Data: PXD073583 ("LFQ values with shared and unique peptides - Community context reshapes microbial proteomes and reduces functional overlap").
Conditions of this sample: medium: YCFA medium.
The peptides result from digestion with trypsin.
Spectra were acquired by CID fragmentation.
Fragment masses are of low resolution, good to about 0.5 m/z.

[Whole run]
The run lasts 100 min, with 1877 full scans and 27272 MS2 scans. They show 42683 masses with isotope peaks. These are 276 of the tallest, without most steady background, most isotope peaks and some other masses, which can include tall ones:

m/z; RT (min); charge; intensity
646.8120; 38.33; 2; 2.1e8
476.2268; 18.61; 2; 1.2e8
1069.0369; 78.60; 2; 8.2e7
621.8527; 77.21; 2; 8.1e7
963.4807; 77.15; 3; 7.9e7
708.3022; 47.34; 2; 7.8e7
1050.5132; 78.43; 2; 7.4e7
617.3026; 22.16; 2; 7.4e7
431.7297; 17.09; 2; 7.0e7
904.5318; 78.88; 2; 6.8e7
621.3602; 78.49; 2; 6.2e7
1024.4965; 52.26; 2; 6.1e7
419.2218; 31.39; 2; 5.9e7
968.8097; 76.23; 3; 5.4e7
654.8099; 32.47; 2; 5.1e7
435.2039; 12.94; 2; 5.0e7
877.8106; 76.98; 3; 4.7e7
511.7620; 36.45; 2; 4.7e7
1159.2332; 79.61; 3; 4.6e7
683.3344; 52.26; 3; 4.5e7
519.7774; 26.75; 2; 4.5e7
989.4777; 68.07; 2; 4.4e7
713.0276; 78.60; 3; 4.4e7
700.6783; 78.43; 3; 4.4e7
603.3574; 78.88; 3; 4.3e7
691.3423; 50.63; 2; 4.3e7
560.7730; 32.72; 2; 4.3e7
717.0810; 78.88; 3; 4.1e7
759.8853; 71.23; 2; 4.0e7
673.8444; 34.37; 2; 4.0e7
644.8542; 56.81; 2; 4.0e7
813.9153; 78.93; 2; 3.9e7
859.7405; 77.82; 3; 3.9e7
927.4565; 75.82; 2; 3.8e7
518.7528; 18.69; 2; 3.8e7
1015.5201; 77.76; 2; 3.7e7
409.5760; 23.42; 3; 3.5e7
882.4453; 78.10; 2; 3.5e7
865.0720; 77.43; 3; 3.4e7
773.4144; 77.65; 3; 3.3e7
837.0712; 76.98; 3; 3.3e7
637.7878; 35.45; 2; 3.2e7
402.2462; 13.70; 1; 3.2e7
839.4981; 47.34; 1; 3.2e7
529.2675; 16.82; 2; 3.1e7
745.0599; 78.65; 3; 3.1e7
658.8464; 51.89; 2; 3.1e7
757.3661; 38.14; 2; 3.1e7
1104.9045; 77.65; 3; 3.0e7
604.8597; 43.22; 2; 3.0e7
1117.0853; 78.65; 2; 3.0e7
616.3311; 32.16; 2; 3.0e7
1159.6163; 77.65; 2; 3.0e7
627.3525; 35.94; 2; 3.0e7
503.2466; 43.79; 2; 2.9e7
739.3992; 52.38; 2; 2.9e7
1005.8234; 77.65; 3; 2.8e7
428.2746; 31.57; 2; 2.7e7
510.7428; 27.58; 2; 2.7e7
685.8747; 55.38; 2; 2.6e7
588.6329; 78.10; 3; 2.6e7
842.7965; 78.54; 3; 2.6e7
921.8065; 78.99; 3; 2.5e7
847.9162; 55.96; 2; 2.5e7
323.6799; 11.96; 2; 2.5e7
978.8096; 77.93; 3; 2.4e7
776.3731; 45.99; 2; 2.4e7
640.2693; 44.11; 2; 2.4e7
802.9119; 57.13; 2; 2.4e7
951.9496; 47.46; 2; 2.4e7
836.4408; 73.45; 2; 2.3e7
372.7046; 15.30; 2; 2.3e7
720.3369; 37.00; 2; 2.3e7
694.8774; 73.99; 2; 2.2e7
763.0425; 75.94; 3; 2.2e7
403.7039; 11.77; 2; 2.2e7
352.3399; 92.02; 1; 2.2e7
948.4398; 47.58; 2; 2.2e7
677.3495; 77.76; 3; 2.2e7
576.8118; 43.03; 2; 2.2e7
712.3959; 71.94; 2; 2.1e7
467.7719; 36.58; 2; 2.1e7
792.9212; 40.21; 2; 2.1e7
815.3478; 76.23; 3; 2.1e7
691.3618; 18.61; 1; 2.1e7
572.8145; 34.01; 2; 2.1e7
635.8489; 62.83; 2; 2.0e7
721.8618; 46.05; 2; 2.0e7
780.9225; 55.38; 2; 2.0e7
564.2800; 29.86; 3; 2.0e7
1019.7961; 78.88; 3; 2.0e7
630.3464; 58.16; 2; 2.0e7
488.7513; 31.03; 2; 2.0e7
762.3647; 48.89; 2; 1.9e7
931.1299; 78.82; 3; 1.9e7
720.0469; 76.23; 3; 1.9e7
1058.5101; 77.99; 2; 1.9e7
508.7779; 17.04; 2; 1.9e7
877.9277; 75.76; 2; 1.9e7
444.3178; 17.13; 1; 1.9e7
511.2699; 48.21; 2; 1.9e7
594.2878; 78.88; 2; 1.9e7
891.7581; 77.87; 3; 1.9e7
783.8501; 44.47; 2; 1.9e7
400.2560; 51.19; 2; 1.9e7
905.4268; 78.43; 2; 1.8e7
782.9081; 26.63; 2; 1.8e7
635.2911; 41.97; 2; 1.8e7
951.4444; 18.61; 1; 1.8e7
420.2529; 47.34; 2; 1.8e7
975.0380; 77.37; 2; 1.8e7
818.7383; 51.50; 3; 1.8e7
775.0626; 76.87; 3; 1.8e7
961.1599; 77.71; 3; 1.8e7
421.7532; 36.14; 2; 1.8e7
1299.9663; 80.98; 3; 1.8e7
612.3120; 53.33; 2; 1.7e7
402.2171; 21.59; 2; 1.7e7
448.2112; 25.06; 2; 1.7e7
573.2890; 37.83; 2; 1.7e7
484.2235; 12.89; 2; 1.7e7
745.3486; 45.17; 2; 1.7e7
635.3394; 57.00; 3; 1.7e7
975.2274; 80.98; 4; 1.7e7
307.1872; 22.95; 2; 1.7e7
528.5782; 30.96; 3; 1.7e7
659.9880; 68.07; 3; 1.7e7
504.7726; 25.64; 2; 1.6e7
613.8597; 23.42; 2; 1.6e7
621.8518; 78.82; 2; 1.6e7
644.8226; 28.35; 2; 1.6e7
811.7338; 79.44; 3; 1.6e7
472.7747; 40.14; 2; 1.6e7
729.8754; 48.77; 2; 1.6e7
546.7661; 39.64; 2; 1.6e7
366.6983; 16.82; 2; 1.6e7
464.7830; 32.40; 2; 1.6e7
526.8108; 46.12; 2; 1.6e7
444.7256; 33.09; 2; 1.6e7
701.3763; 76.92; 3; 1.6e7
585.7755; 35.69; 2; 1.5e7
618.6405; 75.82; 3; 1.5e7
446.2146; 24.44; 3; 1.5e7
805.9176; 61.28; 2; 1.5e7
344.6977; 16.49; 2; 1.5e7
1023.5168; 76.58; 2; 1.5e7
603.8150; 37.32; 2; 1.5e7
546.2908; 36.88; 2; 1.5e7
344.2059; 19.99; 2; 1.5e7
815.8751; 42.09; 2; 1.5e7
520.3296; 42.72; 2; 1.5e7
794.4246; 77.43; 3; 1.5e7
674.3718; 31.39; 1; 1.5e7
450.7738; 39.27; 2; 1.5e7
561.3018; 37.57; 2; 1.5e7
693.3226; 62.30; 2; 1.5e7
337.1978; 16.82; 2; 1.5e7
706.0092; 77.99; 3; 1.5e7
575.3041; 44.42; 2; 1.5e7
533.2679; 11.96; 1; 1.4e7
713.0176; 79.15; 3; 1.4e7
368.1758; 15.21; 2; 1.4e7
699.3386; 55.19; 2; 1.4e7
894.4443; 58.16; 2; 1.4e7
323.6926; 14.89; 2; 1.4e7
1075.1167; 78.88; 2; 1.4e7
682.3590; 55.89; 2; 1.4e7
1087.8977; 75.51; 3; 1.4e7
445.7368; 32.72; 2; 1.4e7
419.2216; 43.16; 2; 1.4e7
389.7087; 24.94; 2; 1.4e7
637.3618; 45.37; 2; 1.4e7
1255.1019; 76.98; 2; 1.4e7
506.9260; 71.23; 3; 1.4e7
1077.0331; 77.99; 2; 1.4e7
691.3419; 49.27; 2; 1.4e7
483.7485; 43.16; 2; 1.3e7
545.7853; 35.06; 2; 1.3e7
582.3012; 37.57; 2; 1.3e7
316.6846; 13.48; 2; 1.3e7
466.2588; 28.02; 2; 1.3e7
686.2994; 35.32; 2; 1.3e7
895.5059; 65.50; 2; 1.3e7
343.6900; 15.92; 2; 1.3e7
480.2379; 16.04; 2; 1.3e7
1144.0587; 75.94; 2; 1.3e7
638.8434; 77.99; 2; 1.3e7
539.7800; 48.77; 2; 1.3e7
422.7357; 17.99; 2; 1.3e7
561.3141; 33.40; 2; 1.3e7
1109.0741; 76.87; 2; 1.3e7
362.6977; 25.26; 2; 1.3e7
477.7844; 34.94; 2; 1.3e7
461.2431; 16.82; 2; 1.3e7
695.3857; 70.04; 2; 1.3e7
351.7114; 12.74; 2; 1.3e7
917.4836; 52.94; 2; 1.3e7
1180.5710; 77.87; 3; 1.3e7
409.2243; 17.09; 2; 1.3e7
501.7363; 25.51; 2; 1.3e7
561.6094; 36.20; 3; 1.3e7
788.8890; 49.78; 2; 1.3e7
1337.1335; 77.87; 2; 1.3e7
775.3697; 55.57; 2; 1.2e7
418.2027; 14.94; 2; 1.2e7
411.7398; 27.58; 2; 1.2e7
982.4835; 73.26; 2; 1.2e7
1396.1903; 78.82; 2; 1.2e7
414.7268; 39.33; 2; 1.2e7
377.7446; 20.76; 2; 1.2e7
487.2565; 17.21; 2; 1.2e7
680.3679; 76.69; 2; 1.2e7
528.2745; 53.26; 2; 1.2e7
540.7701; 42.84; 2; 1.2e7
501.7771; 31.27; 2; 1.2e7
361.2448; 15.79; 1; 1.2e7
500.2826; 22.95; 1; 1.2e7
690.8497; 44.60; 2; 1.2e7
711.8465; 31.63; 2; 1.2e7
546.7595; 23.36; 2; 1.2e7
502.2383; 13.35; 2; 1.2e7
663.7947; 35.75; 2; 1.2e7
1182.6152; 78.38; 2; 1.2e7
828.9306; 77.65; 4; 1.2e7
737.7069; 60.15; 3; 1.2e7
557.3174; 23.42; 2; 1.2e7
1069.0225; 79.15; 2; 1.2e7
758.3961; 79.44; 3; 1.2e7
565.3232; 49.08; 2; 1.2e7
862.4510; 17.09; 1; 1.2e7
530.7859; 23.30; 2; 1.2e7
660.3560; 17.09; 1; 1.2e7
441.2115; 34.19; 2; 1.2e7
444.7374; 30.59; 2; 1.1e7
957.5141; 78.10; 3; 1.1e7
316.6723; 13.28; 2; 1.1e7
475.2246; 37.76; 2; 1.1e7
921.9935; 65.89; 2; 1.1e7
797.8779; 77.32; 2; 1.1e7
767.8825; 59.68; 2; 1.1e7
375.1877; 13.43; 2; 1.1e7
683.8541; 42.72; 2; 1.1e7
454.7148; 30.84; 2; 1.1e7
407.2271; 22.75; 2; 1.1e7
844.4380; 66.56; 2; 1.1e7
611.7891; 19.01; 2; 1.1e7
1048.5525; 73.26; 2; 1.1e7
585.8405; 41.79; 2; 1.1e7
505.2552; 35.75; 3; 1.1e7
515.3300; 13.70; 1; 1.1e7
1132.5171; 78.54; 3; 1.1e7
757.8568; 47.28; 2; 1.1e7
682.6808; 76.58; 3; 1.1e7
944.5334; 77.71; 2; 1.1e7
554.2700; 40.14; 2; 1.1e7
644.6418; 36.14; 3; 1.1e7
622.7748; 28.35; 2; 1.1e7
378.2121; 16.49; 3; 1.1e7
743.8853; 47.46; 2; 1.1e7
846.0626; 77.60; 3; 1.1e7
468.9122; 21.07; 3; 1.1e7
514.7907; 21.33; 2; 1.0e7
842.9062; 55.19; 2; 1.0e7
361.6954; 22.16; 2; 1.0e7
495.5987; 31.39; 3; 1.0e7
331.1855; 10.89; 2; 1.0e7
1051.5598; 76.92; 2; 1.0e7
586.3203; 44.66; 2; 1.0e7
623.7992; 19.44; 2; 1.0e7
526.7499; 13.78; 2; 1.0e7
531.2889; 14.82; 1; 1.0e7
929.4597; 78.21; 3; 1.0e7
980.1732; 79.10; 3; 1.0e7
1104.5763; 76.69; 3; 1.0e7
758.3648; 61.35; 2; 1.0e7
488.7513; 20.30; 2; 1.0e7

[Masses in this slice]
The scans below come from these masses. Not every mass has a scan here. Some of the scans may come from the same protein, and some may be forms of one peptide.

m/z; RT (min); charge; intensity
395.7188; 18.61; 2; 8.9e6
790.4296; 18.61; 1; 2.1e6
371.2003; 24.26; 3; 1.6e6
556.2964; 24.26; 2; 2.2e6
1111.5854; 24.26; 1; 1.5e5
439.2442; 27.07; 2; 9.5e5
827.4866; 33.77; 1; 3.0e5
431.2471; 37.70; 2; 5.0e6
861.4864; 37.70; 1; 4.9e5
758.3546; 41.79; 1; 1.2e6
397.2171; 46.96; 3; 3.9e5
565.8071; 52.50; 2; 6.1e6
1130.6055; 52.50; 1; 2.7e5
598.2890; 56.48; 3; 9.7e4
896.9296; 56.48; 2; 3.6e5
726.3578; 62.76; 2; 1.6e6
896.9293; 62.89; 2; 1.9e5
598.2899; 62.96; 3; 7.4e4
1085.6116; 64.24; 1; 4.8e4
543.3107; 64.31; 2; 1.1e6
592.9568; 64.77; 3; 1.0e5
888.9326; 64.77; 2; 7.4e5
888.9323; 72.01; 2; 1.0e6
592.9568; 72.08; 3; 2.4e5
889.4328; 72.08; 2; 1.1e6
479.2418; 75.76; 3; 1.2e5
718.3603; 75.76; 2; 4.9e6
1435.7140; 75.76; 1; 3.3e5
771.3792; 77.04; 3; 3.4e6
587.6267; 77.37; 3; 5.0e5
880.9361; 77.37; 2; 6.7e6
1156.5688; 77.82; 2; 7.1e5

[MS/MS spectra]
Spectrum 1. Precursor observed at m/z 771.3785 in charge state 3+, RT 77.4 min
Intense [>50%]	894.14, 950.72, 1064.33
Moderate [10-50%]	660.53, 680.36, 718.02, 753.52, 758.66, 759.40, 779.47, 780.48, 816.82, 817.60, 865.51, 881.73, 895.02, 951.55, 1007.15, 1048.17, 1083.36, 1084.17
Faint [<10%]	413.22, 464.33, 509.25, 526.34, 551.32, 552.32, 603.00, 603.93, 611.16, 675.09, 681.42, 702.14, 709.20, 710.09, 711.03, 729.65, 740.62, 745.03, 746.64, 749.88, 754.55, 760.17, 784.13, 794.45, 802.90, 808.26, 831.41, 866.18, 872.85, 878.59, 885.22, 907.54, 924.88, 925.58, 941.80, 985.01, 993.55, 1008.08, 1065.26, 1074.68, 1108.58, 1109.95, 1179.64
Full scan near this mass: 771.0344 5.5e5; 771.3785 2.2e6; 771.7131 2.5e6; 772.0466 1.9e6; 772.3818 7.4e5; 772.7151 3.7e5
Leading candidate: GQNLLGYSHYADDVVESFVAK [99%]
From: Oxaloacetate decarboxylase, alpha subunit (SAMN02745229_02299, A0A1M5ZJA4, Butyrivibrio fibrisolvens)
Annotated peaks: 894.14 y16++, 950.72 y17++, 1064.33 y19++, 758.66 b14-H2O++, 779.47 y7, 680.36 y6, 718.02 b13++, 1007.15 y18++, 881.73 b16++, 1048.17 b19++, 816.82 b15++, 660.53 b12++, 865.51 y15++, 780.48 y7 isotope, 1083.36 b20++, 551.32 y5, 878.59 y8, 1108.58 y10, 993.55 y9, 509.25 b5-NH3, 924.88 b17++, 526.34 b5, 740.62 y13++, 603.00 b11++, 784.13 y14++, 681.42 y6 isotope, 413.22 b4, 552.32 y5 isotope, 464.33 y4, 1179.64 y11

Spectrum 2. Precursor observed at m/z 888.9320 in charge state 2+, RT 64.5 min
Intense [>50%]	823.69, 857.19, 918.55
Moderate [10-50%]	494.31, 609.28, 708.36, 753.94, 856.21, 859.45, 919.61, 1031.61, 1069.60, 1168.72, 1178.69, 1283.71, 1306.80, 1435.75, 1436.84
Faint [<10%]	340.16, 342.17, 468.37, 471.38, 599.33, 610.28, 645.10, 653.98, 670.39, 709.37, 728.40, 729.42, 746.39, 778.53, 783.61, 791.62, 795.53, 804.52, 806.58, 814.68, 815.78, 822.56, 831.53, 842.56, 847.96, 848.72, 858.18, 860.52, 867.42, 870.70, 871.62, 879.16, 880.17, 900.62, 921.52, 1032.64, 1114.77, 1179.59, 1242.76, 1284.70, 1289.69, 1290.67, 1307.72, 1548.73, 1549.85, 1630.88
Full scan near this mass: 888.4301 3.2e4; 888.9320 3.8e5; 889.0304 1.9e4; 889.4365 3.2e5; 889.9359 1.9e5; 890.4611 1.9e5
Leading candidate: MPIEQM(ox)LPIVDTMDK [99%]
From: Oxaloacetate decarboxylase, alpha subunit (SAMN02745229_02299, A0A1M5ZJA4, Butyrivibrio fibrisolvens)
Annotated peaks: 918.55 y8, 823.69 y14++, 1031.61 y9, 859.45 b7, 609.28 y5, 919.61 y8 isotope, 708.36 y6, 1435.75 y12, 1178.69 y10, 1069.60 b9, 1168.72 b10, 1306.80 y11, 494.31 y4, 1436.84 y12 isotope, 1283.71 b11, 342.17 b3, 1032.64 y9 isotope, 860.52 b7 isotope, 746.39 b6, 1179.59 y10 isotope, 728.40 b6-H2O, 900.62 y8-H2O, 1289.69 y11-NH3, 1307.72 y11 isotope, 1290.67 y11-NH3 isotope, 831.53 a7, 804.52 y7-NH3, 1284.70 b11 isotope, 842.56 b7-NH3, 599.33 b5, 610.28 y5 isotope, 471.38 b4, 1630.88 b14, 653.98 y11++, 709.37 y6 isotope, 1548.73 y13

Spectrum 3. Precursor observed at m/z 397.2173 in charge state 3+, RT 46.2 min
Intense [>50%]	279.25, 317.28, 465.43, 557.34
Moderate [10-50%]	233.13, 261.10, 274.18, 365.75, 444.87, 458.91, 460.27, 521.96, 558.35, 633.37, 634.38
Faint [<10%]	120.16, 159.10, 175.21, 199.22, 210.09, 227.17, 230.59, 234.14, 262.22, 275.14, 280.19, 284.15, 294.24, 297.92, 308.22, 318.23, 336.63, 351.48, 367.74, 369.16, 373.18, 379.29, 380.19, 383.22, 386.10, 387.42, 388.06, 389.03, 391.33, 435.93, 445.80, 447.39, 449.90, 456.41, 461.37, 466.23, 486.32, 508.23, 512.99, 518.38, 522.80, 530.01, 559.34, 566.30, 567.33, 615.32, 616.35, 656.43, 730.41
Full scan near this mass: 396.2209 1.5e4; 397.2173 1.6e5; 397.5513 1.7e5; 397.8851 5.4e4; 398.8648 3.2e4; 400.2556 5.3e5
Leading candidate: FLKEDPWVR [99%]
From: Oxaloacetate decarboxylase, alpha subunit (SAMN02745229_02299, A0A1M5ZJA4, Butyrivibrio fibrisolvens)
Annotated peaks: 279.25 y4++, 465.43 y7++, 317.28 b5++, 557.34 y4, 274.18 y2, 633.37 b5, 521.96 y8++, 458.91 b7++, 460.27 y3, 233.13 a2, 365.75 b6++, 634.38 b5 isotope, 558.35 y4 isotope, 261.10 b2, 730.41 b6, 461.37 y3 isotope, 159.10 immonium W, 518.38 b4, 175.21 y1, 508.23 b8++

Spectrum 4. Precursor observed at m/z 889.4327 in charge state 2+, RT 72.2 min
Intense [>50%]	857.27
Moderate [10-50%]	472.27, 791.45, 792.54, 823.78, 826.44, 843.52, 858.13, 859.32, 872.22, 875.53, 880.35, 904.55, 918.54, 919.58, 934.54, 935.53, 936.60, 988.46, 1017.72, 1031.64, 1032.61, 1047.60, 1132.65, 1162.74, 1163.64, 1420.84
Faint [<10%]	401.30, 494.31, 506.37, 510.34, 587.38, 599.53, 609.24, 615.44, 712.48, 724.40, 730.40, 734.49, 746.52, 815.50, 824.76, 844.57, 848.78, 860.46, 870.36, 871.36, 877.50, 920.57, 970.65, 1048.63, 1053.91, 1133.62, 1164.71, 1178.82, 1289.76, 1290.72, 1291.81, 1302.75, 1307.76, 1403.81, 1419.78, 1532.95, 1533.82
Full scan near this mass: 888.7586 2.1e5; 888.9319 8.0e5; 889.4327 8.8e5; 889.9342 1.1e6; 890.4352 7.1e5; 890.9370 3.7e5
Leading candidate: M(ox)PIEQMLPIVDTMDK as its M+1 isotope [55%]; or MPIEQMLPIVDTM(ox)DK as its M+1 isotope [15%]
The fragments leave the site open.
From: Oxaloacetate decarboxylase, alpha subunit (SAMN02745229_02299, A0A1M5ZJA4, Butyrivibrio fibrisolvens), if the peptide is right
Annotated peaks for the first candidate: 918.54 y8, 919.58 y8 isotope, 880.35 prec-H2O++, 1031.64 y9, 1162.74 y10, 587.38 a5, 1419.78 y12, 746.52 b6, 609.24 y5, 1290.72 y11, 494.31 y4, 1532.95 y13, 615.44 b5, 1533.82 y13 isotope, 1291.81 y11 isotope, 815.50 y14++

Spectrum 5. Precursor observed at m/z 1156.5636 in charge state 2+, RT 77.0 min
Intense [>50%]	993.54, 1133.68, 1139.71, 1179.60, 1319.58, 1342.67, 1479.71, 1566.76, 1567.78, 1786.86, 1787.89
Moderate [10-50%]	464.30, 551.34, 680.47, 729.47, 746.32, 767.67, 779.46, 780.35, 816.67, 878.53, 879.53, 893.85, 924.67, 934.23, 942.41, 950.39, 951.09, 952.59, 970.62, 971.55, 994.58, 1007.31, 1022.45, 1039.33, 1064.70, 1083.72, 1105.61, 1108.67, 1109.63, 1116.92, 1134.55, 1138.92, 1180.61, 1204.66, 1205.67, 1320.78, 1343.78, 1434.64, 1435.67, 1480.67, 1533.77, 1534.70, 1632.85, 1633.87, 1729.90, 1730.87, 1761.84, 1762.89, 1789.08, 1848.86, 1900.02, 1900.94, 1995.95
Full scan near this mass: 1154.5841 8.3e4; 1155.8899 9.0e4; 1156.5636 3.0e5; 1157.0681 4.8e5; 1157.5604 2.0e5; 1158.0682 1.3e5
The same neutral mass as scan 1, at another charge and at about the same time. The peaks in common include scan 1's y7, y8, y9, y10, y11, y16++, y17++ and y18++.
Leading candidate: GQNLLGYSHYADDVVESFVAK [99%]
From: Oxaloacetate decarboxylase, alpha subunit (SAMN02745229_02299, A0A1M5ZJA4, Butyrivibrio fibrisolvens)
Annotated peaks: 1566.76 y14, 1786.86 y16, 1787.89 y16 isotope, 1342.67 y12, 1567.78 y14 isotope, 1179.60 y11, 1133.68 b10, 1319.58 b12, 993.54 y9, 1479.71 y13, 1343.78 y12 isotope, 878.53 y8, 1134.55 b10 isotope, 1761.84 b16, 1434.64 b13, 1533.77 b14, 1480.67 y13 isotope, 1534.70 b14 isotope, 1180.61 y11 isotope, 1007.31 y18++, 1632.85 b15, 1435.67 b13 isotope, 1108.67 y10, 970.62 b9, 551.34 y5, 1762.89 b16 isotope, 1204.66 b11, 893.85 y16++, 1633.87 b15 isotope, 950.39 y17++, 680.47 y6, 1109.63 y10 isotope, 1729.90 y15, 994.58 y9 isotope, 779.46 y7, 1730.87 y15 isotope, 1320.78 b12 isotope, 952.59 b9-H2O, 1105.61 a10, 464.30 y4, 879.53 y8 isotope, 746.32 b7, 942.41 a9, 1205.67 b11 isotope, 971.55 b9 isotope, 729.47 b7-NH3, 1900.94 y17 isotope, 1083.72 b20++, 1995.95 b18, 1900.02 y17, 1848.86 b17

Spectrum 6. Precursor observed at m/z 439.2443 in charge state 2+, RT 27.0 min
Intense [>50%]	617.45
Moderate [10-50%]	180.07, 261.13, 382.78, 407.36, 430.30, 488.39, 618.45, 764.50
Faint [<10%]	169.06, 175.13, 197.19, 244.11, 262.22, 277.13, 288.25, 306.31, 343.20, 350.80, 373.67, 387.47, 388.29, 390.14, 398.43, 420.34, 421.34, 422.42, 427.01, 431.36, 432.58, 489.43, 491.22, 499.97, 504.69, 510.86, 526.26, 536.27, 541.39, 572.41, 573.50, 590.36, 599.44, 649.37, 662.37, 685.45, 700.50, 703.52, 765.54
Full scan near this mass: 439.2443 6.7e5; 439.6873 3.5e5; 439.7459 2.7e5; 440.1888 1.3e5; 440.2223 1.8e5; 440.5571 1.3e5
Leading candidate: IM(ox)ETVLR [99%]
From: Oxaloacetate decarboxylase, alpha subunit (SAMN02745229_02299, A0A1M5ZJA4, Butyrivibrio fibrisolvens)
Annotated peaks: 617.45 y5, 430.30 prec-H2O++, 382.78 y6++, 764.50 y6, 261.13 b2, 488.39 y4, 618.45 y5 isotope, 390.14 b3, 288.25 y2, 765.54 y6 isotope, 599.44 y5-H2O, 175.13 y1, 491.22 b4, 489.43 y4 isotope, 590.36 b5

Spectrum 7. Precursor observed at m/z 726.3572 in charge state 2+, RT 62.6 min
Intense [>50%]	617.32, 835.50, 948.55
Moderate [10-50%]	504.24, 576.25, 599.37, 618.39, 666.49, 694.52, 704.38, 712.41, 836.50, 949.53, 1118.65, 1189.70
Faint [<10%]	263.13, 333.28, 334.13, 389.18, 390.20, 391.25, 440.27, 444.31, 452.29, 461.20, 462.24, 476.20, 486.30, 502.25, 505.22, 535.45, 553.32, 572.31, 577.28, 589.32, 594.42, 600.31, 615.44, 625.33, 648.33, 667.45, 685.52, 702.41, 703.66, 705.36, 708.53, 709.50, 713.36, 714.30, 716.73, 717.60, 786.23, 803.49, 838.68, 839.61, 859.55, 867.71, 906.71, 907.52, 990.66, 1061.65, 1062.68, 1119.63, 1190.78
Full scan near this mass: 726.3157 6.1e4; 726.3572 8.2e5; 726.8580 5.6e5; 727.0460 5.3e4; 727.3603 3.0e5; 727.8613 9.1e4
Leading candidate: DM(ox)AGLLLPYEADK [99%]
From: Oxaloacetate decarboxylase, alpha subunit (SAMN02745229_02299, A0A1M5ZJA4, Butyrivibrio fibrisolvens)
Annotated peaks: 835.50 y7, 948.55 y8, 617.32 b6, 836.50 y7 isotope, 504.24 b5, 949.53 y8 isotope, 1118.65 y10, 704.38 y6-H2O, 1189.70 y11, 712.41 b7-H2O, 618.39 b6 isotope, 599.37 b6-H2O, 1119.63 b10, 1190.78 y11 isotope, 476.20 a5, 702.41 a7, 1061.65 y9, 391.25 b4, 462.24 y4, 333.28 y3, 589.32 a6, 334.13 b3, 713.36 b7-H2O isotope, 486.30 b5-H2O, 625.33 y5, 505.22 b5 isotope, 1062.68 y9 isotope, 600.31 b6-H2O isotope, 263.13 b2, 444.31 y4-H2O, 990.66 b9

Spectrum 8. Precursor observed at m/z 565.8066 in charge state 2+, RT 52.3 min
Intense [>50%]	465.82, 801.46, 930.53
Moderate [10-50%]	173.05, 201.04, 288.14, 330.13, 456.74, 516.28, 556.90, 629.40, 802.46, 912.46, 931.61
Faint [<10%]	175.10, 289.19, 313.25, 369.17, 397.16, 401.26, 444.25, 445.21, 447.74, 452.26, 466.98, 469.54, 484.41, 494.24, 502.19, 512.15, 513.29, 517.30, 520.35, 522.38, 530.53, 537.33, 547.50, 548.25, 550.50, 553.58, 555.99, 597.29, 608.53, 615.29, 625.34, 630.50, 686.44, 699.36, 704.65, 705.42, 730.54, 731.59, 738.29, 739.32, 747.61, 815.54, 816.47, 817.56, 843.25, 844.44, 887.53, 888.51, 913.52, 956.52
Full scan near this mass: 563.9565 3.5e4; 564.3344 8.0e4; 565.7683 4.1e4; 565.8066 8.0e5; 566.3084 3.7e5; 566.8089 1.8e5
Leading candidate: SIEN(deam)GIDIIR [99%]
From: Oxaloacetate decarboxylase, alpha subunit (SAMN02745229_02299, A0A1M5ZJA4, Butyrivibrio fibrisolvens)
Annotated peaks: 930.53 y8, 465.82 y8++, 801.46 y7, 516.28 y4, 456.74 y8-H2O++, 556.90 prec-H2O++, 931.61 y8 isotope, 173.05 a2, 201.04 b2, 288.14 y2, 802.46 y7 isotope, 629.40 y5, 330.13 b3, 912.46 y8-H2O, 401.26 y3, 686.44 y6, 615.29 b6, 502.19 b5, 597.29 b6-H2O, 843.25 b8, 517.30 y4 isotope, 522.38 y9++, 175.10 y1, 445.21 b4, 956.52 b9, 844.44 b8 isotope, 630.50 y5 isotope

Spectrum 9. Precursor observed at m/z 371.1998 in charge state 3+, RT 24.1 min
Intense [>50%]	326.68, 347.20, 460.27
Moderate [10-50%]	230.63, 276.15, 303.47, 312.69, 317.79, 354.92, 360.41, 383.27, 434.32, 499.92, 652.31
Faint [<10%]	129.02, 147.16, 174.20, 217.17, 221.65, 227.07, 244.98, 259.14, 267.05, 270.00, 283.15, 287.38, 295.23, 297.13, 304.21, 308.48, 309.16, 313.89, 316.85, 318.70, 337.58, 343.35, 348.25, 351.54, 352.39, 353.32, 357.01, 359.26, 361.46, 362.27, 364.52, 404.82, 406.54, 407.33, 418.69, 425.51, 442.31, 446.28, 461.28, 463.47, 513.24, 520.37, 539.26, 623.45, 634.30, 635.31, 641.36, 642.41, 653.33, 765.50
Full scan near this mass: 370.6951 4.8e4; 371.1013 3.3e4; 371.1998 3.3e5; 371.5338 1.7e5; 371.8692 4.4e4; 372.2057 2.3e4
Leading candidate: DAHQSLIATR [99%]
From: Oxaloacetate decarboxylase, alpha subunit (SAMN02745229_02299, A0A1M5ZJA4, Butyrivibrio fibrisolvens)
Annotated peaks: 347.20 y3, 460.27 y4, 326.68 b6++, 652.31 b6, 317.79 b6-H2O++, 230.63 y4++, 383.27 b7++, 434.32 b4-H2O, 276.15 y2, 634.30 b6-H2O, 461.28 y4 isotope, 418.69 b8++, 653.33 b6 isotope, 442.31 y4-H2O, 539.26 b5, 765.50 b7, 635.31 b6-H2O isotope

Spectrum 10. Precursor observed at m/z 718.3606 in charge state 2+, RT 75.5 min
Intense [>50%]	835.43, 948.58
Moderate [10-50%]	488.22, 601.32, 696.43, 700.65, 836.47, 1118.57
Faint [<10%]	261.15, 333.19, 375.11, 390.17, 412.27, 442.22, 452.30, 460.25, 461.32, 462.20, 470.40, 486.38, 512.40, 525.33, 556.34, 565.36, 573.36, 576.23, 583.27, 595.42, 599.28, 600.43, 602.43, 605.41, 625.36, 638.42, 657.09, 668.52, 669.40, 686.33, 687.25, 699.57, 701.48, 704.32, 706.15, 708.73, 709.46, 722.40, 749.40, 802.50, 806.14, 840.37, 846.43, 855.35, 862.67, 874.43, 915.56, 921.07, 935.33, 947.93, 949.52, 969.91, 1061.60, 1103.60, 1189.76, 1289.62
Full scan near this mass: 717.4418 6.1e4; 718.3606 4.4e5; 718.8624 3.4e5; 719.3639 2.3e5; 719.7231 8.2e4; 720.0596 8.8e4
Relative to scan 7, this peptide measures about 15.99 Da lighter. Recurring here: scan 7's y3, y4, y5, y7, y8, y9, y10 and y11. Shifted by that mass: scan 7's b4 to 375.11, b5 to 488.22, b6 to 601.32, b10 to 1103.60.
Leading candidate: DMAGLLLPYEADK [99%]
From: Oxaloacetate decarboxylase, alpha subunit (SAMN02745229_02299, A0A1M5ZJA4, Butyrivibrio fibrisolvens)
Annotated peaks: 835.43 y7, 948.58 y8, 601.32 b6, 488.22 b5, 696.43 b7-H2O, 1118.57 y10, 836.47 y7 isotope, 686.33 a7, 583.27 b6-H2O, 949.52 y8 isotope, 709.46 prec-H2O++, 595.42 y11++, 460.25 a5, 1061.60 y9, 573.36 a6, 1189.76 y11, 625.36 y5, 722.40 y6, 462.20 y4, 333.19 y3, 375.11 b4, 704.32 y6-H2O, 602.43 b6 isotope, 1289.62 b12, 1103.60 b10

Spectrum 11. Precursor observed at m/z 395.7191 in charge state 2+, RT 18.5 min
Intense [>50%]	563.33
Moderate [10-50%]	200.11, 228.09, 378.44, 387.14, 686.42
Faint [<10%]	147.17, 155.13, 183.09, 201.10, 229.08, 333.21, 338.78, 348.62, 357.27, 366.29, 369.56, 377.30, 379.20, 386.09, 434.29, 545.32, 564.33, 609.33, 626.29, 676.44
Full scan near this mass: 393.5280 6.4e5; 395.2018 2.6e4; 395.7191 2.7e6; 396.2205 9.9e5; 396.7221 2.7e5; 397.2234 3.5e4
Leading candidate: NLETSVK [99%]
From: Oxaloacetate decarboxylase, alpha subunit (SAMN02745229_02299, A0A1M5ZJA4, Butyrivibrio fibrisolvens)
Annotated peaks: 563.33 y5, 387.14 prec-H2O++, 200.11 a2, 228.09 b2, 434.29 y4, 564.33 y5 isotope, 357.27 b3, 338.78 y6++, 676.44 y6, 147.17 y1, 333.21 y3

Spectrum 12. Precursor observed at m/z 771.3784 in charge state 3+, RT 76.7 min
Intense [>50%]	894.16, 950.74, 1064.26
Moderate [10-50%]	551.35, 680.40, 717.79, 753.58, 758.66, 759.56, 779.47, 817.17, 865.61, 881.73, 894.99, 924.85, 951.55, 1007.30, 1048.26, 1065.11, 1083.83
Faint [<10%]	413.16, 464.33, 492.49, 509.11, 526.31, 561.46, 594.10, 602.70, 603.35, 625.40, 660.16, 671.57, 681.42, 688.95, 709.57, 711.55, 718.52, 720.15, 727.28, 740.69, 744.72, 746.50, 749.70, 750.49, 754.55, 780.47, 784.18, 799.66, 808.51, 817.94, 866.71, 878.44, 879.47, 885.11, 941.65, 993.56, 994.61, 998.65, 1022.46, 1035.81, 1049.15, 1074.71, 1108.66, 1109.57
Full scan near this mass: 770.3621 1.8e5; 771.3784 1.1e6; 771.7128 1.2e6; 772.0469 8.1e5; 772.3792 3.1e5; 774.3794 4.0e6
Same precursor as scan 1. Shared peaks include scan 1's y9, y10, y14++, y15++, y16++, y17++, y18++ and y19++.
Leading candidate: GQNLLGYSHYADDVVESFVAK [99%]
From: Oxaloacetate decarboxylase, alpha subunit (SAMN02745229_02299, A0A1M5ZJA4, Butyrivibrio fibrisolvens)
Annotated peaks: 894.16 y16++, 950.74 y17++, 1064.26 y19++, 758.66 b14-H2O++, 779.47 y7, 680.40 y6, 817.17 b15++, 1007.30 y18++, 1083.83 b20++, 717.79 b13++, 1048.26 b19++, 551.35 y5, 881.73 b16++, 924.85 b17++, 865.61 y15++, 526.31 b5, 681.42 y6 isotope, 1108.66 y10, 780.47 y7 isotope, 784.18 y14++, 746.50 b7, 993.56 y9, 413.16 b4, 878.44 y8, 464.33 y4, 994.61 y9 isotope, 1109.57 y10 isotope

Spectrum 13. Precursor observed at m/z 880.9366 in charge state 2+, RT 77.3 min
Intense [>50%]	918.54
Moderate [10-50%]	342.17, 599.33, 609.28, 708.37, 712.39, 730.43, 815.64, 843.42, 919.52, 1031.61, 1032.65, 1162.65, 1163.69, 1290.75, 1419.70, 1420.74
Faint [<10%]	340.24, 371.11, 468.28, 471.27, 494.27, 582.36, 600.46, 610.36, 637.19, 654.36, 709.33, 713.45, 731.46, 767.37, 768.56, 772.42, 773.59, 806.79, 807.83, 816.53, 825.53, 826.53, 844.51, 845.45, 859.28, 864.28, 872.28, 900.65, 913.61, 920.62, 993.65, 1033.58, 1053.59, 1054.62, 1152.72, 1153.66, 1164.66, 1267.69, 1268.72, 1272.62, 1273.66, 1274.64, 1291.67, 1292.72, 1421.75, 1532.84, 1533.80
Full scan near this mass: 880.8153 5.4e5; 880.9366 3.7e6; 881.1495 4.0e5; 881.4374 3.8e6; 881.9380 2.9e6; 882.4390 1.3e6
Relative to scan 2, this peptide measures about 15.99 Da lighter. Recurring here: that scan's b3, b4, b5, y4, y5, y6, y8 and y9. Shifted by that mass: scan 2's b6 to 730.43, b7 to 843.42, b9 to 1053.59, b10 to 1152.72, b11 to 1267.69.
Leading candidate: MPIEQMLPIVDTMDK [99%]
From: Oxaloacetate decarboxylase, alpha subunit (SAMN02745229_02299, A0A1M5ZJA4, Butyrivibrio fibrisolvens)
Annotated peaks: 918.54 y8, 919.52 y8 isotope, 1031.61 y9, 815.64 y14++, 843.42 b7, 1162.65 y10, 1032.65 y9 isotope, 1419.70 y12, 1290.75 y11, 1163.69 y10 isotope, 730.43 b6, 599.33 b5, 712.39 b6-H2O, 609.28 y5, 1420.74 y12 isotope, 708.37 y6, 342.17 b3, 1273.66 y11-NH3, 844.51 b7 isotope, 494.27 y4, 1291.67 y11 isotope, 826.53 b7-NH3, 471.27 b4, 1532.84 y13, 1152.72 b10, 1533.80 y13 isotope, 1053.59 b9, 1267.69 b11, 582.36 b5-NH3, 825.53 b7-H2O, 1274.64 y11-NH3 isotope, 610.36 y5 isotope, 600.46 b5 isotope, 731.46 b6 isotope, 1054.62 b9 isotope, 1268.72 b11 isotope, 1153.66 b10 isotope, 709.33 y6 isotope, 1272.62 y11-H2O

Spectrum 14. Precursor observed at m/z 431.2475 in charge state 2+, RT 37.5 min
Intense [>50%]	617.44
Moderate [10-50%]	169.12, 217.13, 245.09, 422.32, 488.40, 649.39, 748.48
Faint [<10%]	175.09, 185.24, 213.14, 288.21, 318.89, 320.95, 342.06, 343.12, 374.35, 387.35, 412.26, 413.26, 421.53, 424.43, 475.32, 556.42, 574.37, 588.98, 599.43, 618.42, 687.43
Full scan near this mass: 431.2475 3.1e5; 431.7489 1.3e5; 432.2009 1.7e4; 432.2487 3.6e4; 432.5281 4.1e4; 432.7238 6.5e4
Against scan 6, this peptide measures about 15.99 Da lighter. Shared peaks include that scan's y2, y4 and y5. Shifted by that mass: scan 6's b3 to 374.35, b4 to 475.32, b5 to 574.37, y6 to 748.48.
Leading candidate: IMETVLR [99%]
From: Oxaloacetate decarboxylase, alpha subunit (SAMN02745229_02299, A0A1M5ZJA4, Butyrivibrio fibrisolvens)
Annotated peaks: 617.44 y5, 217.13 a2, 422.32 prec-H2O++, 245.09 b2 or y4++, 488.40 y4, 748.48 y6, 374.35 b3, 618.42 y5 isotope, 599.43 y5-H2O, 288.21 y2, 387.35 y3, 574.37 b5, 475.32 b4, 687.43 b6

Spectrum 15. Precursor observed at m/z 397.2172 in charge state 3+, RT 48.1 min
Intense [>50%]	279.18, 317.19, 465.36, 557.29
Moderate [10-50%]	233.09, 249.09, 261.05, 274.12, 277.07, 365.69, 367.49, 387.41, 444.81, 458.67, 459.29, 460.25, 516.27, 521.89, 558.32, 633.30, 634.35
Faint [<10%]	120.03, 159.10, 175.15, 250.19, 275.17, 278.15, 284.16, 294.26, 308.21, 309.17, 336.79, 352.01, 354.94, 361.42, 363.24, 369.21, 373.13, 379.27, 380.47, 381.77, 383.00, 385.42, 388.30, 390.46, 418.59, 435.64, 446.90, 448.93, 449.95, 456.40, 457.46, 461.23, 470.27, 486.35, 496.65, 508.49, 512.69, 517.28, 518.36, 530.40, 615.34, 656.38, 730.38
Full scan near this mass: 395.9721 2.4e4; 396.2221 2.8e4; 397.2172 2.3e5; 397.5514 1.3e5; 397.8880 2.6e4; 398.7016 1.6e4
Same precursor as scan 3, but 2 min later. Shared peaks include that scan's b7++, y1, y2, y3, y4, y4++, y7++ and y8++.
Leading candidate: FLKEDPWVR [99%]
From: Oxaloacetate decarboxylase, alpha subunit (SAMN02745229_02299, A0A1M5ZJA4, Butyrivibrio fibrisolvens)
Annotated peaks: 279.18 y4++, 465.36 y7++, 317.19 b5++, 557.29 y4, 274.12 y2, 521.89 y8++, 633.30 b5, 460.25 y3, 458.67 b7++, 365.69 b6++, 233.09 a2, 261.05 b2, 558.32 y4 isotope, 634.35 b5 isotope, 308.21 b5-H2O++, 730.38 b6, 461.23 y3 isotope, 159.10 immonium W, 175.15 y1, 336.79 y5++

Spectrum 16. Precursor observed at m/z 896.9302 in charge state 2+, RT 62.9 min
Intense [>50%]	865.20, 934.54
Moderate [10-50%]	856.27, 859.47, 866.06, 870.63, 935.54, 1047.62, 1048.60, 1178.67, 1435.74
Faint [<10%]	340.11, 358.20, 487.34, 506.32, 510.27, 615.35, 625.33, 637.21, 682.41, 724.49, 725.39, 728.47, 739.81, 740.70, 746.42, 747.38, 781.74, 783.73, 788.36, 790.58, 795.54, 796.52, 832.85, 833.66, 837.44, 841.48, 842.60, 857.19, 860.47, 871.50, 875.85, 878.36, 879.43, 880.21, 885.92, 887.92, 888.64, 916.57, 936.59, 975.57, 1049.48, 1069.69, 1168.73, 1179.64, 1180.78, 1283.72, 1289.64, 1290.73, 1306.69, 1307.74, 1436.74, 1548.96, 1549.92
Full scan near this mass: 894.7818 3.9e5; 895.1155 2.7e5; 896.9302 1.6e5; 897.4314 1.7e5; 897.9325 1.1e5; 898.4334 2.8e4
Against scan 2, the neutral mass is about 16.00 Da heavier. Recurring here: that scan's b7, b9, b10, b11, y10, y11, y12 and y13. Shifted by that mass: scan 2's b3 to 358.20, b4 to 487.34, b5 to 615.35, y4 to 510.27, y5 to 625.33.
Leading candidate: M(ox)PIEQMLPIVDTM(ox)DK [99%]
From: Oxaloacetate decarboxylase, alpha subunit (SAMN02745229_02299, A0A1M5ZJA4, Butyrivibrio fibrisolvens)
Annotated peaks: 934.54 y8, 935.54 y8 isotope, 859.47 b7, 1047.62 y9, 1178.67 y10, 1435.74 y12, 1048.60 y9 isotope, 887.92 prec-H2O++, 615.35 b5, 860.47 b7 isotope, 746.42 b6, 1306.69 y11, 625.33 y5, 724.49 y6, 1436.74 y12 isotope, 1179.64 y10 isotope, 510.27 y4, 842.60 b7-NH3, 1168.73 b10, 1307.74 y11 isotope, 487.34 b4, 358.20 b3, 1289.64 y11-NH3, 916.57 y8-H2O, 725.39 y6 isotope, 728.47 b6-H2O, 1069.69 b9, 841.48 b7-H2O, 1283.72 b11, 1548.96 y13, 837.44 y7, 1549.92 y13 isotope, 747.38 b6 isotope, 1290.73 y11-NH3 isotope

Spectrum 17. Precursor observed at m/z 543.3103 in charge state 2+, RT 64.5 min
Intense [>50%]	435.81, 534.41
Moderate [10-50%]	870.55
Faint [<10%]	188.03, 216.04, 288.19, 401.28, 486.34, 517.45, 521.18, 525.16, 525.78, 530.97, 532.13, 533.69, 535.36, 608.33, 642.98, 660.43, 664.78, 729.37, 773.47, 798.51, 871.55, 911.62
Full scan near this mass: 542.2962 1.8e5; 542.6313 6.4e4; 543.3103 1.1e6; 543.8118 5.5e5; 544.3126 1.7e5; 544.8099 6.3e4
Leading candidate: NTPLQMLLR [99%]
From: Oxaloacetate decarboxylase, alpha subunit (SAMN02745229_02299, A0A1M5ZJA4, Butyrivibrio fibrisolvens)
Annotated peaks: 534.41 prec-H2O++, 435.81 y7++, 870.55 y7, 871.55 y7 isotope, 216.04 b2, 486.34 y8++, 188.03 a2, 660.43 y5, 288.19 y2, 401.28 y3, 798.51 b7

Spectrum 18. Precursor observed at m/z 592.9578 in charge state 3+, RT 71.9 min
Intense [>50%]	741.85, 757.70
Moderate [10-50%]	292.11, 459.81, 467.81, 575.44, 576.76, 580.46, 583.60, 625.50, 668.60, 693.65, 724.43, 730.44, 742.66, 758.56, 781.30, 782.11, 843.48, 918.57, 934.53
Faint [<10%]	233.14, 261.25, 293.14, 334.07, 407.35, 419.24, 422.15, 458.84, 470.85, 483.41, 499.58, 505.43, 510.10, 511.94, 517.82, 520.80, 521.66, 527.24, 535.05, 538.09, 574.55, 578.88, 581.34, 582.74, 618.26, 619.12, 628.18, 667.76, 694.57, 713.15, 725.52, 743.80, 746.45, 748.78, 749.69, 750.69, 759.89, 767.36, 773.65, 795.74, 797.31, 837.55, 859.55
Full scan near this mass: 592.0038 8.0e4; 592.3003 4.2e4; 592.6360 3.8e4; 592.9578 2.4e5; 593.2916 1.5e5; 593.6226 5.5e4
Relative to scan 16, the neutral mass is about 15.99 Da lighter. Shared peaks include that scan's y6, y7 and y8. Shifted by that mass: that scan's b6 to 730.44, b7 to 843.48.
Leading candidate: MPIEQMLPIVDTM(ox)DK [99%]
From: Oxaloacetate decarboxylase, alpha subunit (SAMN02745229_02299, A0A1M5ZJA4, Butyrivibrio fibrisolvens)
Annotated peaks: 467.81 y8++, 843.48 b7, 934.53 y8, 730.44 b6, 576.76 b10++, 625.50 b11-H2O++ or y5, 724.43 y6, 470.85 b8++, 725.52 y6 isotope, 837.55 y7, 419.24 y7++

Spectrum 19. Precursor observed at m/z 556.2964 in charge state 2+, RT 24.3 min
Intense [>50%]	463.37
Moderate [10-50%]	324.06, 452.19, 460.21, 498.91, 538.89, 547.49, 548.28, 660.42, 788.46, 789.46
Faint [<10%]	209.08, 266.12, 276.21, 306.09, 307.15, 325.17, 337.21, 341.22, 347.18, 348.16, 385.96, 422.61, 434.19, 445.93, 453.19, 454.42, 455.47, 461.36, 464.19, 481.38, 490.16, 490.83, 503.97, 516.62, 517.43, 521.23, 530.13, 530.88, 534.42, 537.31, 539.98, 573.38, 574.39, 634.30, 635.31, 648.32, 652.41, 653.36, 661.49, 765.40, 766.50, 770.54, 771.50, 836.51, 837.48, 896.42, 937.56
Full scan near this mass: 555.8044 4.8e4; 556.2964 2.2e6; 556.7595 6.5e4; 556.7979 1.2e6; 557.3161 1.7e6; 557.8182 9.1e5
The same neutral mass as scan 9, in a different charge state and at about the same time. Shared peaks include that scan's b6, b7, y2, y3 and y4.
Leading candidate: DAHQSLIATR [99%]
From: Oxaloacetate decarboxylase, alpha subunit (SAMN02745229_02299, A0A1M5ZJA4, Butyrivibrio fibrisolvens)
Annotated peaks: 463.37 y8++, 547.49 prec-H2O++, 788.46 y7, 660.42 y6, 498.91 y9++, 324.06 b3, 789.46 y7 isotope, 452.19 b4, 460.21 y4, 347.18 y3, 661.49 y6 isotope, 765.40 b7, 573.38 y5, 306.09 b3-H2O, 634.30 b6-H2O, 771.50 y7-NH3, 652.41 b6, 836.51 b8, 276.21 y2, 461.36 y4 isotope, 770.54 y7-H2O, 453.19 b4 isotope, 766.50 b7 isotope, 653.36 b6 isotope, 574.39 y5 isotope, 837.48 b8 isotope

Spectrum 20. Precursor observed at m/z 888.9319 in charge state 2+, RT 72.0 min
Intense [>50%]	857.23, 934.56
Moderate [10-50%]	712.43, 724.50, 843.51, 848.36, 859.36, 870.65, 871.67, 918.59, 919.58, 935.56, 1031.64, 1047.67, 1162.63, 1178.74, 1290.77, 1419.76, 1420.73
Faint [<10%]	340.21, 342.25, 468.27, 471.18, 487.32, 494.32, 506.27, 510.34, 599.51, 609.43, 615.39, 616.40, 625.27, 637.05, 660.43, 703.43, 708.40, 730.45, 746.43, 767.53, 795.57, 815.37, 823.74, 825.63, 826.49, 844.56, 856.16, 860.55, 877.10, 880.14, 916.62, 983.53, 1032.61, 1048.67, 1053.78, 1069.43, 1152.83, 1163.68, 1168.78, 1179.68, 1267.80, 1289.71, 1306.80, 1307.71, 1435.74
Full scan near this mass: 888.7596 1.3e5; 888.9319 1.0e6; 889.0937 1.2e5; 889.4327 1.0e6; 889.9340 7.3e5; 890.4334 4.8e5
The same precursor as scan 2, but 8 min later. A modification may sit on another residue here, which would move the fragments between the two sites. Shared peaks include scan 2's b3, b5, y10, y11 and y12.
Leading candidate: MPIEQMLPIVDTM(ox)DK [99%]
From: Oxaloacetate decarboxylase, alpha subunit (SAMN02745229_02299, A0A1M5ZJA4, Butyrivibrio fibrisolvens)
Annotated peaks: 934.56 y8, 843.51 b7, 1047.67 y9, 935.56 y8 isotope, 1178.74 y10, 724.50 y6, 712.43 b6-H2O, 730.45 b6, 599.51 b5, 625.27 y5, 1289.71 y11-NH3, 844.56 b7 isotope, 1435.74 y12, 880.14 prec-H2O++, 1267.80 b11, 826.49 b7-NH3, 1053.78 b9, 1048.67 y9 isotope, 1179.68 y10 isotope, 825.63 b7-H2O, 1152.83 b10, 916.62 y8-H2O, 1306.80 y11, 342.25 b3, 1307.71 y11 isotope, 510.34 y4

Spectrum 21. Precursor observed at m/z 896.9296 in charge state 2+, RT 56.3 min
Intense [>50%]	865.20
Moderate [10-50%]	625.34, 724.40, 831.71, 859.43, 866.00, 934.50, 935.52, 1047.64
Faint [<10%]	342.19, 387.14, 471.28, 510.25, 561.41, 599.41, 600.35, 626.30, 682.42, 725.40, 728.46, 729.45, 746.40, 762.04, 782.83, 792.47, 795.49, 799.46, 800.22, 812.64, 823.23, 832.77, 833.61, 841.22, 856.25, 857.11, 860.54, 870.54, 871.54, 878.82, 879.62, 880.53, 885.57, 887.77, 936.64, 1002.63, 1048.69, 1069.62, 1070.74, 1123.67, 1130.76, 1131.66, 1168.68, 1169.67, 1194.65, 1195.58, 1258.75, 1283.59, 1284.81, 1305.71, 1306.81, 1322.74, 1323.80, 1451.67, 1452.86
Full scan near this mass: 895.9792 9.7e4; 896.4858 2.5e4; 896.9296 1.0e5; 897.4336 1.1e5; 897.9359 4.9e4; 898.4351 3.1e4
Same precursor as scan 16, but 7 min earlier. A modification may sit on another residue here, which would move the fragments between the two sites. Shared peaks include that scan's b9, b10, b11, y4, y5, y6, y8 and y9.
Leading candidate: MPIEQM(ox)LPIVDTM(ox)DK [99%]
From: Oxaloacetate decarboxylase, alpha subunit (SAMN02745229_02299, A0A1M5ZJA4, Butyrivibrio fibrisolvens)
Annotated peaks: 934.50 y8, 859.43 b7, 831.71 y14++, 625.34 y5, 935.52 y8 isotope, 724.40 y6, 1047.64 y9, 510.25 y4, 1194.65 y10, 1168.68 b10, 1069.62 b9, 1283.59 b11, 860.54 b7 isotope, 746.40 b6, 1322.74 y11, 1048.69 y9 isotope, 1169.67 b10 isotope, 1451.67 y12, 1452.86 y12 isotope, 1195.58 y10 isotope, 599.41 b5, 471.28 b4, 1323.80 y11 isotope, 342.19 b3, 725.40 y6 isotope, 728.46 b6-H2O, 1305.71 y11-NH3, 1070.74 b9 isotope, 626.30 y5 isotope

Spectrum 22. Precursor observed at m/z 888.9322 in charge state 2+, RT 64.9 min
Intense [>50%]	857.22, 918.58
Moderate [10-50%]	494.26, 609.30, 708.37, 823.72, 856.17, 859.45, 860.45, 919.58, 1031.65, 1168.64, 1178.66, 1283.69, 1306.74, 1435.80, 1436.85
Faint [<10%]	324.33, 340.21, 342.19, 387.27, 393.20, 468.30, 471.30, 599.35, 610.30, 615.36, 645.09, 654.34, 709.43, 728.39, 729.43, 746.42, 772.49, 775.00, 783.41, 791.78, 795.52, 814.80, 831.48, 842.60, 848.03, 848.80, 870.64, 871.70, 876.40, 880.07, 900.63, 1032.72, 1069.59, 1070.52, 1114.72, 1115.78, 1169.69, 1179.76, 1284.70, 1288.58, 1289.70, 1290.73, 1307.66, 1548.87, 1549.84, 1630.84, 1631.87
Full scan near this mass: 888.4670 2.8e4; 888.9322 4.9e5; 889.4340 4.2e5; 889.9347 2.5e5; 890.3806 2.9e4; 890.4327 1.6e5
The same precursor as scan 2 and at about the same time. The peaks in common include that scan's y6, y8, y9, y10, y11, y12, y13 and y14++.
Leading candidate: MPIEQM(ox)LPIVDTMDK [99%]
From: Oxaloacetate decarboxylase, alpha subunit (SAMN02745229_02299, A0A1M5ZJA4, Butyrivibrio fibrisolvens)
Annotated peaks: 918.58 y8, 823.72 y14++, 859.45 b7, 919.58 y8 isotope, 1031.65 y9, 1435.80 y12, 609.30 y5, 1178.66 y10, 708.37 y6, 494.26 y4, 1306.74 y11, 1283.69 b11, 1168.64 b10, 860.45 b7 isotope, 1436.85 y12 isotope, 342.19 b3, 1069.59 b9, 1289.70 y11-NH3, 1032.72 y9 isotope, 746.42 b6, 1179.76 y10 isotope, 471.30 b4, 1307.66 y11 isotope, 599.35 b5, 728.39 b6-H2O, 1284.70 b11 isotope, 831.48 a7, 900.63 y8-H2O, 1290.73 y11-NH3 isotope, 1630.84 b14, 1070.52 b9 isotope, 880.07 prec-H2O++, 1169.69 b10 isotope, 1548.87 y13, 610.30 y5 isotope, 393.20 y3, 1631.87 b14 isotope, 775.00 y13++, 1549.84 y13 isotope, 324.33 b3-H2O, 709.43 y6 isotope, 1288.58 y11-H2O

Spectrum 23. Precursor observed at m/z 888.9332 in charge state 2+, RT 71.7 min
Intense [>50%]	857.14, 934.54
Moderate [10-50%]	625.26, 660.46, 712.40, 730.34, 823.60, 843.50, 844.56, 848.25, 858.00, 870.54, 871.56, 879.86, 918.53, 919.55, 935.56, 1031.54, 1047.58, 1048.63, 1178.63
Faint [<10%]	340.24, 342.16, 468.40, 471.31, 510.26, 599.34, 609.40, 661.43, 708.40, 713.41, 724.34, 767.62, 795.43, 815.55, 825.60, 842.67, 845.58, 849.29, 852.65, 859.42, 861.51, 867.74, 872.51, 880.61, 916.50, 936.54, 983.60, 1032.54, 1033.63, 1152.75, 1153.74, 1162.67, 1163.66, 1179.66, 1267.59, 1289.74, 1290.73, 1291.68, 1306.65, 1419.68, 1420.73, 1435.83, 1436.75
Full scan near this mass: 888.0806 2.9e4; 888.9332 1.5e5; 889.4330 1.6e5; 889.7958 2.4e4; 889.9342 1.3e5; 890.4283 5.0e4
Same neutral mass as scan 18, at another charge and at about the same time. The peaks in common include scan 18's b6, b7, y6 and y8.
Leading candidate: MPIEQMLPIVDTM(ox)DK [99%]
From: Oxaloacetate decarboxylase, alpha subunit (SAMN02745229_02299, A0A1M5ZJA4, Butyrivibrio fibrisolvens)
Annotated peaks: 934.54 y8, 935.56 y8 isotope, 843.50 b7, 1047.58 y9, 1178.63 y10, 730.34 b6, 823.60 y14++, 712.40 b6-H2O, 844.56 b7 isotope, 1048.63 y9 isotope, 625.26 y5, 879.86 prec-H2O++, 510.26 y4, 724.34 y6, 1435.83 y12, 1152.75 b10, 599.34 b5, 1179.66 y10 isotope, 1306.65 y11, 1267.59 b11, 1436.75 y12 isotope, 471.31 b4, 342.16 b3, 1289.74 y11-NH3, 1153.74 b10 isotope, 916.50 y8-H2O

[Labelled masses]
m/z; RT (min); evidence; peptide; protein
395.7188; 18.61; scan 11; NLETSVK; Oxaloacetate decarboxylase, alpha subunit (A0A1M5ZJA4)
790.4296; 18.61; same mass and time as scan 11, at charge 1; NLETSVK; Oxaloacetate decarboxylase, alpha subunit (A0A1M5ZJA4)
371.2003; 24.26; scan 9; DAHQSLIATR; Oxaloacetate decarboxylase, alpha subunit (A0A1M5ZJA4)
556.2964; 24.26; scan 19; DAHQSLIATR; Oxaloacetate decarboxylase, alpha subunit (A0A1M5ZJA4)
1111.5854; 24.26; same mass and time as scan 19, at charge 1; DAHQSLIATR; Oxaloacetate decarboxylase, alpha subunit (A0A1M5ZJA4)
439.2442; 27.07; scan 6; IM(ox)ETVLR; Oxaloacetate decarboxylase, alpha subunit (A0A1M5ZJA4)
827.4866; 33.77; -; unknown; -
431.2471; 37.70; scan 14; IMETVLR; Oxaloacetate decarboxylase, alpha subunit (A0A1M5ZJA4)
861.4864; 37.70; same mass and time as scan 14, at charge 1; IMETVLR; Oxaloacetate decarboxylase, alpha subunit (A0A1M5ZJA4)
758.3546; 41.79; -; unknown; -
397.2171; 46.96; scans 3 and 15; FLKEDPWVR; Oxaloacetate decarboxylase, alpha subunit (A0A1M5ZJA4)
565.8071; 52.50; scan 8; SIEN(deam)GIDIIR; Oxaloacetate decarboxylase, alpha subunit (A0A1M5ZJA4)
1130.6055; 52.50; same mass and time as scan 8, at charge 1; SIEN(deam)GIDIIR; Oxaloacetate decarboxylase, alpha subunit (A0A1M5ZJA4)
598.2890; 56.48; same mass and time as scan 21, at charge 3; MPIEQM(ox)LPIVDTM(ox)DK; Oxaloacetate decarboxylase, alpha subunit (A0A1M5ZJA4)
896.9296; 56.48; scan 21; MPIEQM(ox)LPIVDTM(ox)DK; Oxaloacetate decarboxylase, alpha subunit (A0A1M5ZJA4)
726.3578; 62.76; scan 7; DM(ox)AGLLLPYEADK; Oxaloacetate decarboxylase, alpha subunit (A0A1M5ZJA4)
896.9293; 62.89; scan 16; M(ox)PIEQMLPIVDTM(ox)DK; Oxaloacetate decarboxylase, alpha subunit (A0A1M5ZJA4)
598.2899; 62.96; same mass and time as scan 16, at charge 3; M(ox)PIEQMLPIVDTM(ox)DK; Oxaloacetate decarboxylase, alpha subunit (A0A1M5ZJA4)
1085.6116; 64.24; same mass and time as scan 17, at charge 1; NTPLQMLLR; Oxaloacetate decarboxylase, alpha subunit (A0A1M5ZJA4)
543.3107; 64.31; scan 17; NTPLQMLLR; Oxaloacetate decarboxylase, alpha subunit (A0A1M5ZJA4)
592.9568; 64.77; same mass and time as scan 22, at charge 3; MPIEQM(ox)LPIVDTMDK; Oxaloacetate decarboxylase, alpha subunit (A0A1M5ZJA4)
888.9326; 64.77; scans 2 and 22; MPIEQM(ox)LPIVDTMDK; Oxaloacetate decarboxylase, alpha subunit (A0A1M5ZJA4)
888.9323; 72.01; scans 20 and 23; MPIEQMLPIVDTM(ox)DK; Oxaloacetate decarboxylase, alpha subunit (A0A1M5ZJA4)
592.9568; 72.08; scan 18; MPIEQMLPIVDTM(ox)DK; Oxaloacetate decarboxylase, alpha subunit (A0A1M5ZJA4)
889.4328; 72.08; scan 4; M(ox)PIEQMLPIVDTMDK as its M+1 isotope (uncertain); Oxaloacetate decarboxylase, alpha subunit (A0A1M5ZJA4), if the peptide is right
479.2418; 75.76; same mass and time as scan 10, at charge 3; DMAGLLLPYEADK; Oxaloacetate decarboxylase, alpha subunit (A0A1M5ZJA4)
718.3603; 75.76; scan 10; DMAGLLLPYEADK; Oxaloacetate decarboxylase, alpha subunit (A0A1M5ZJA4)
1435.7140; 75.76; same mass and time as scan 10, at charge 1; DMAGLLLPYEADK; Oxaloacetate decarboxylase, alpha subunit (A0A1M5ZJA4)
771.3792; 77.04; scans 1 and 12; GQNLLGYSHYADDVVESFVAK; Oxaloacetate decarboxylase, alpha subunit (A0A1M5ZJA4)
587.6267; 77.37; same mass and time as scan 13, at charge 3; MPIEQMLPIVDTMDK; Oxaloacetate decarboxylase, alpha subunit (A0A1M5ZJA4)
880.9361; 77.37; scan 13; MPIEQMLPIVDTMDK; Oxaloacetate decarboxylase, alpha subunit (A0A1M5ZJA4)
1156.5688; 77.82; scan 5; GQNLLGYSHYADDVVESFVAK; Oxaloacetate decarboxylase, alpha subunit (A0A1M5ZJA4)

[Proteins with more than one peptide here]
- Scans 1, 2, 3, 5, 6, 7, 8, 9, 10, 11, 12, 13, 14, 15, 16, 17, 18, 19, 20, 21, 22 and 23: 9 peptides of Oxaloacetate decarboxylase, alpha subunit (SAMN02745229_02299, A0A1M5ZJA4, Butyrivibrio fibrisolvens). These scans cover residues 11-42, 62-70, 80-119, 129-135 and 180-192 of its 470 residues. Scan 4 may belong here too.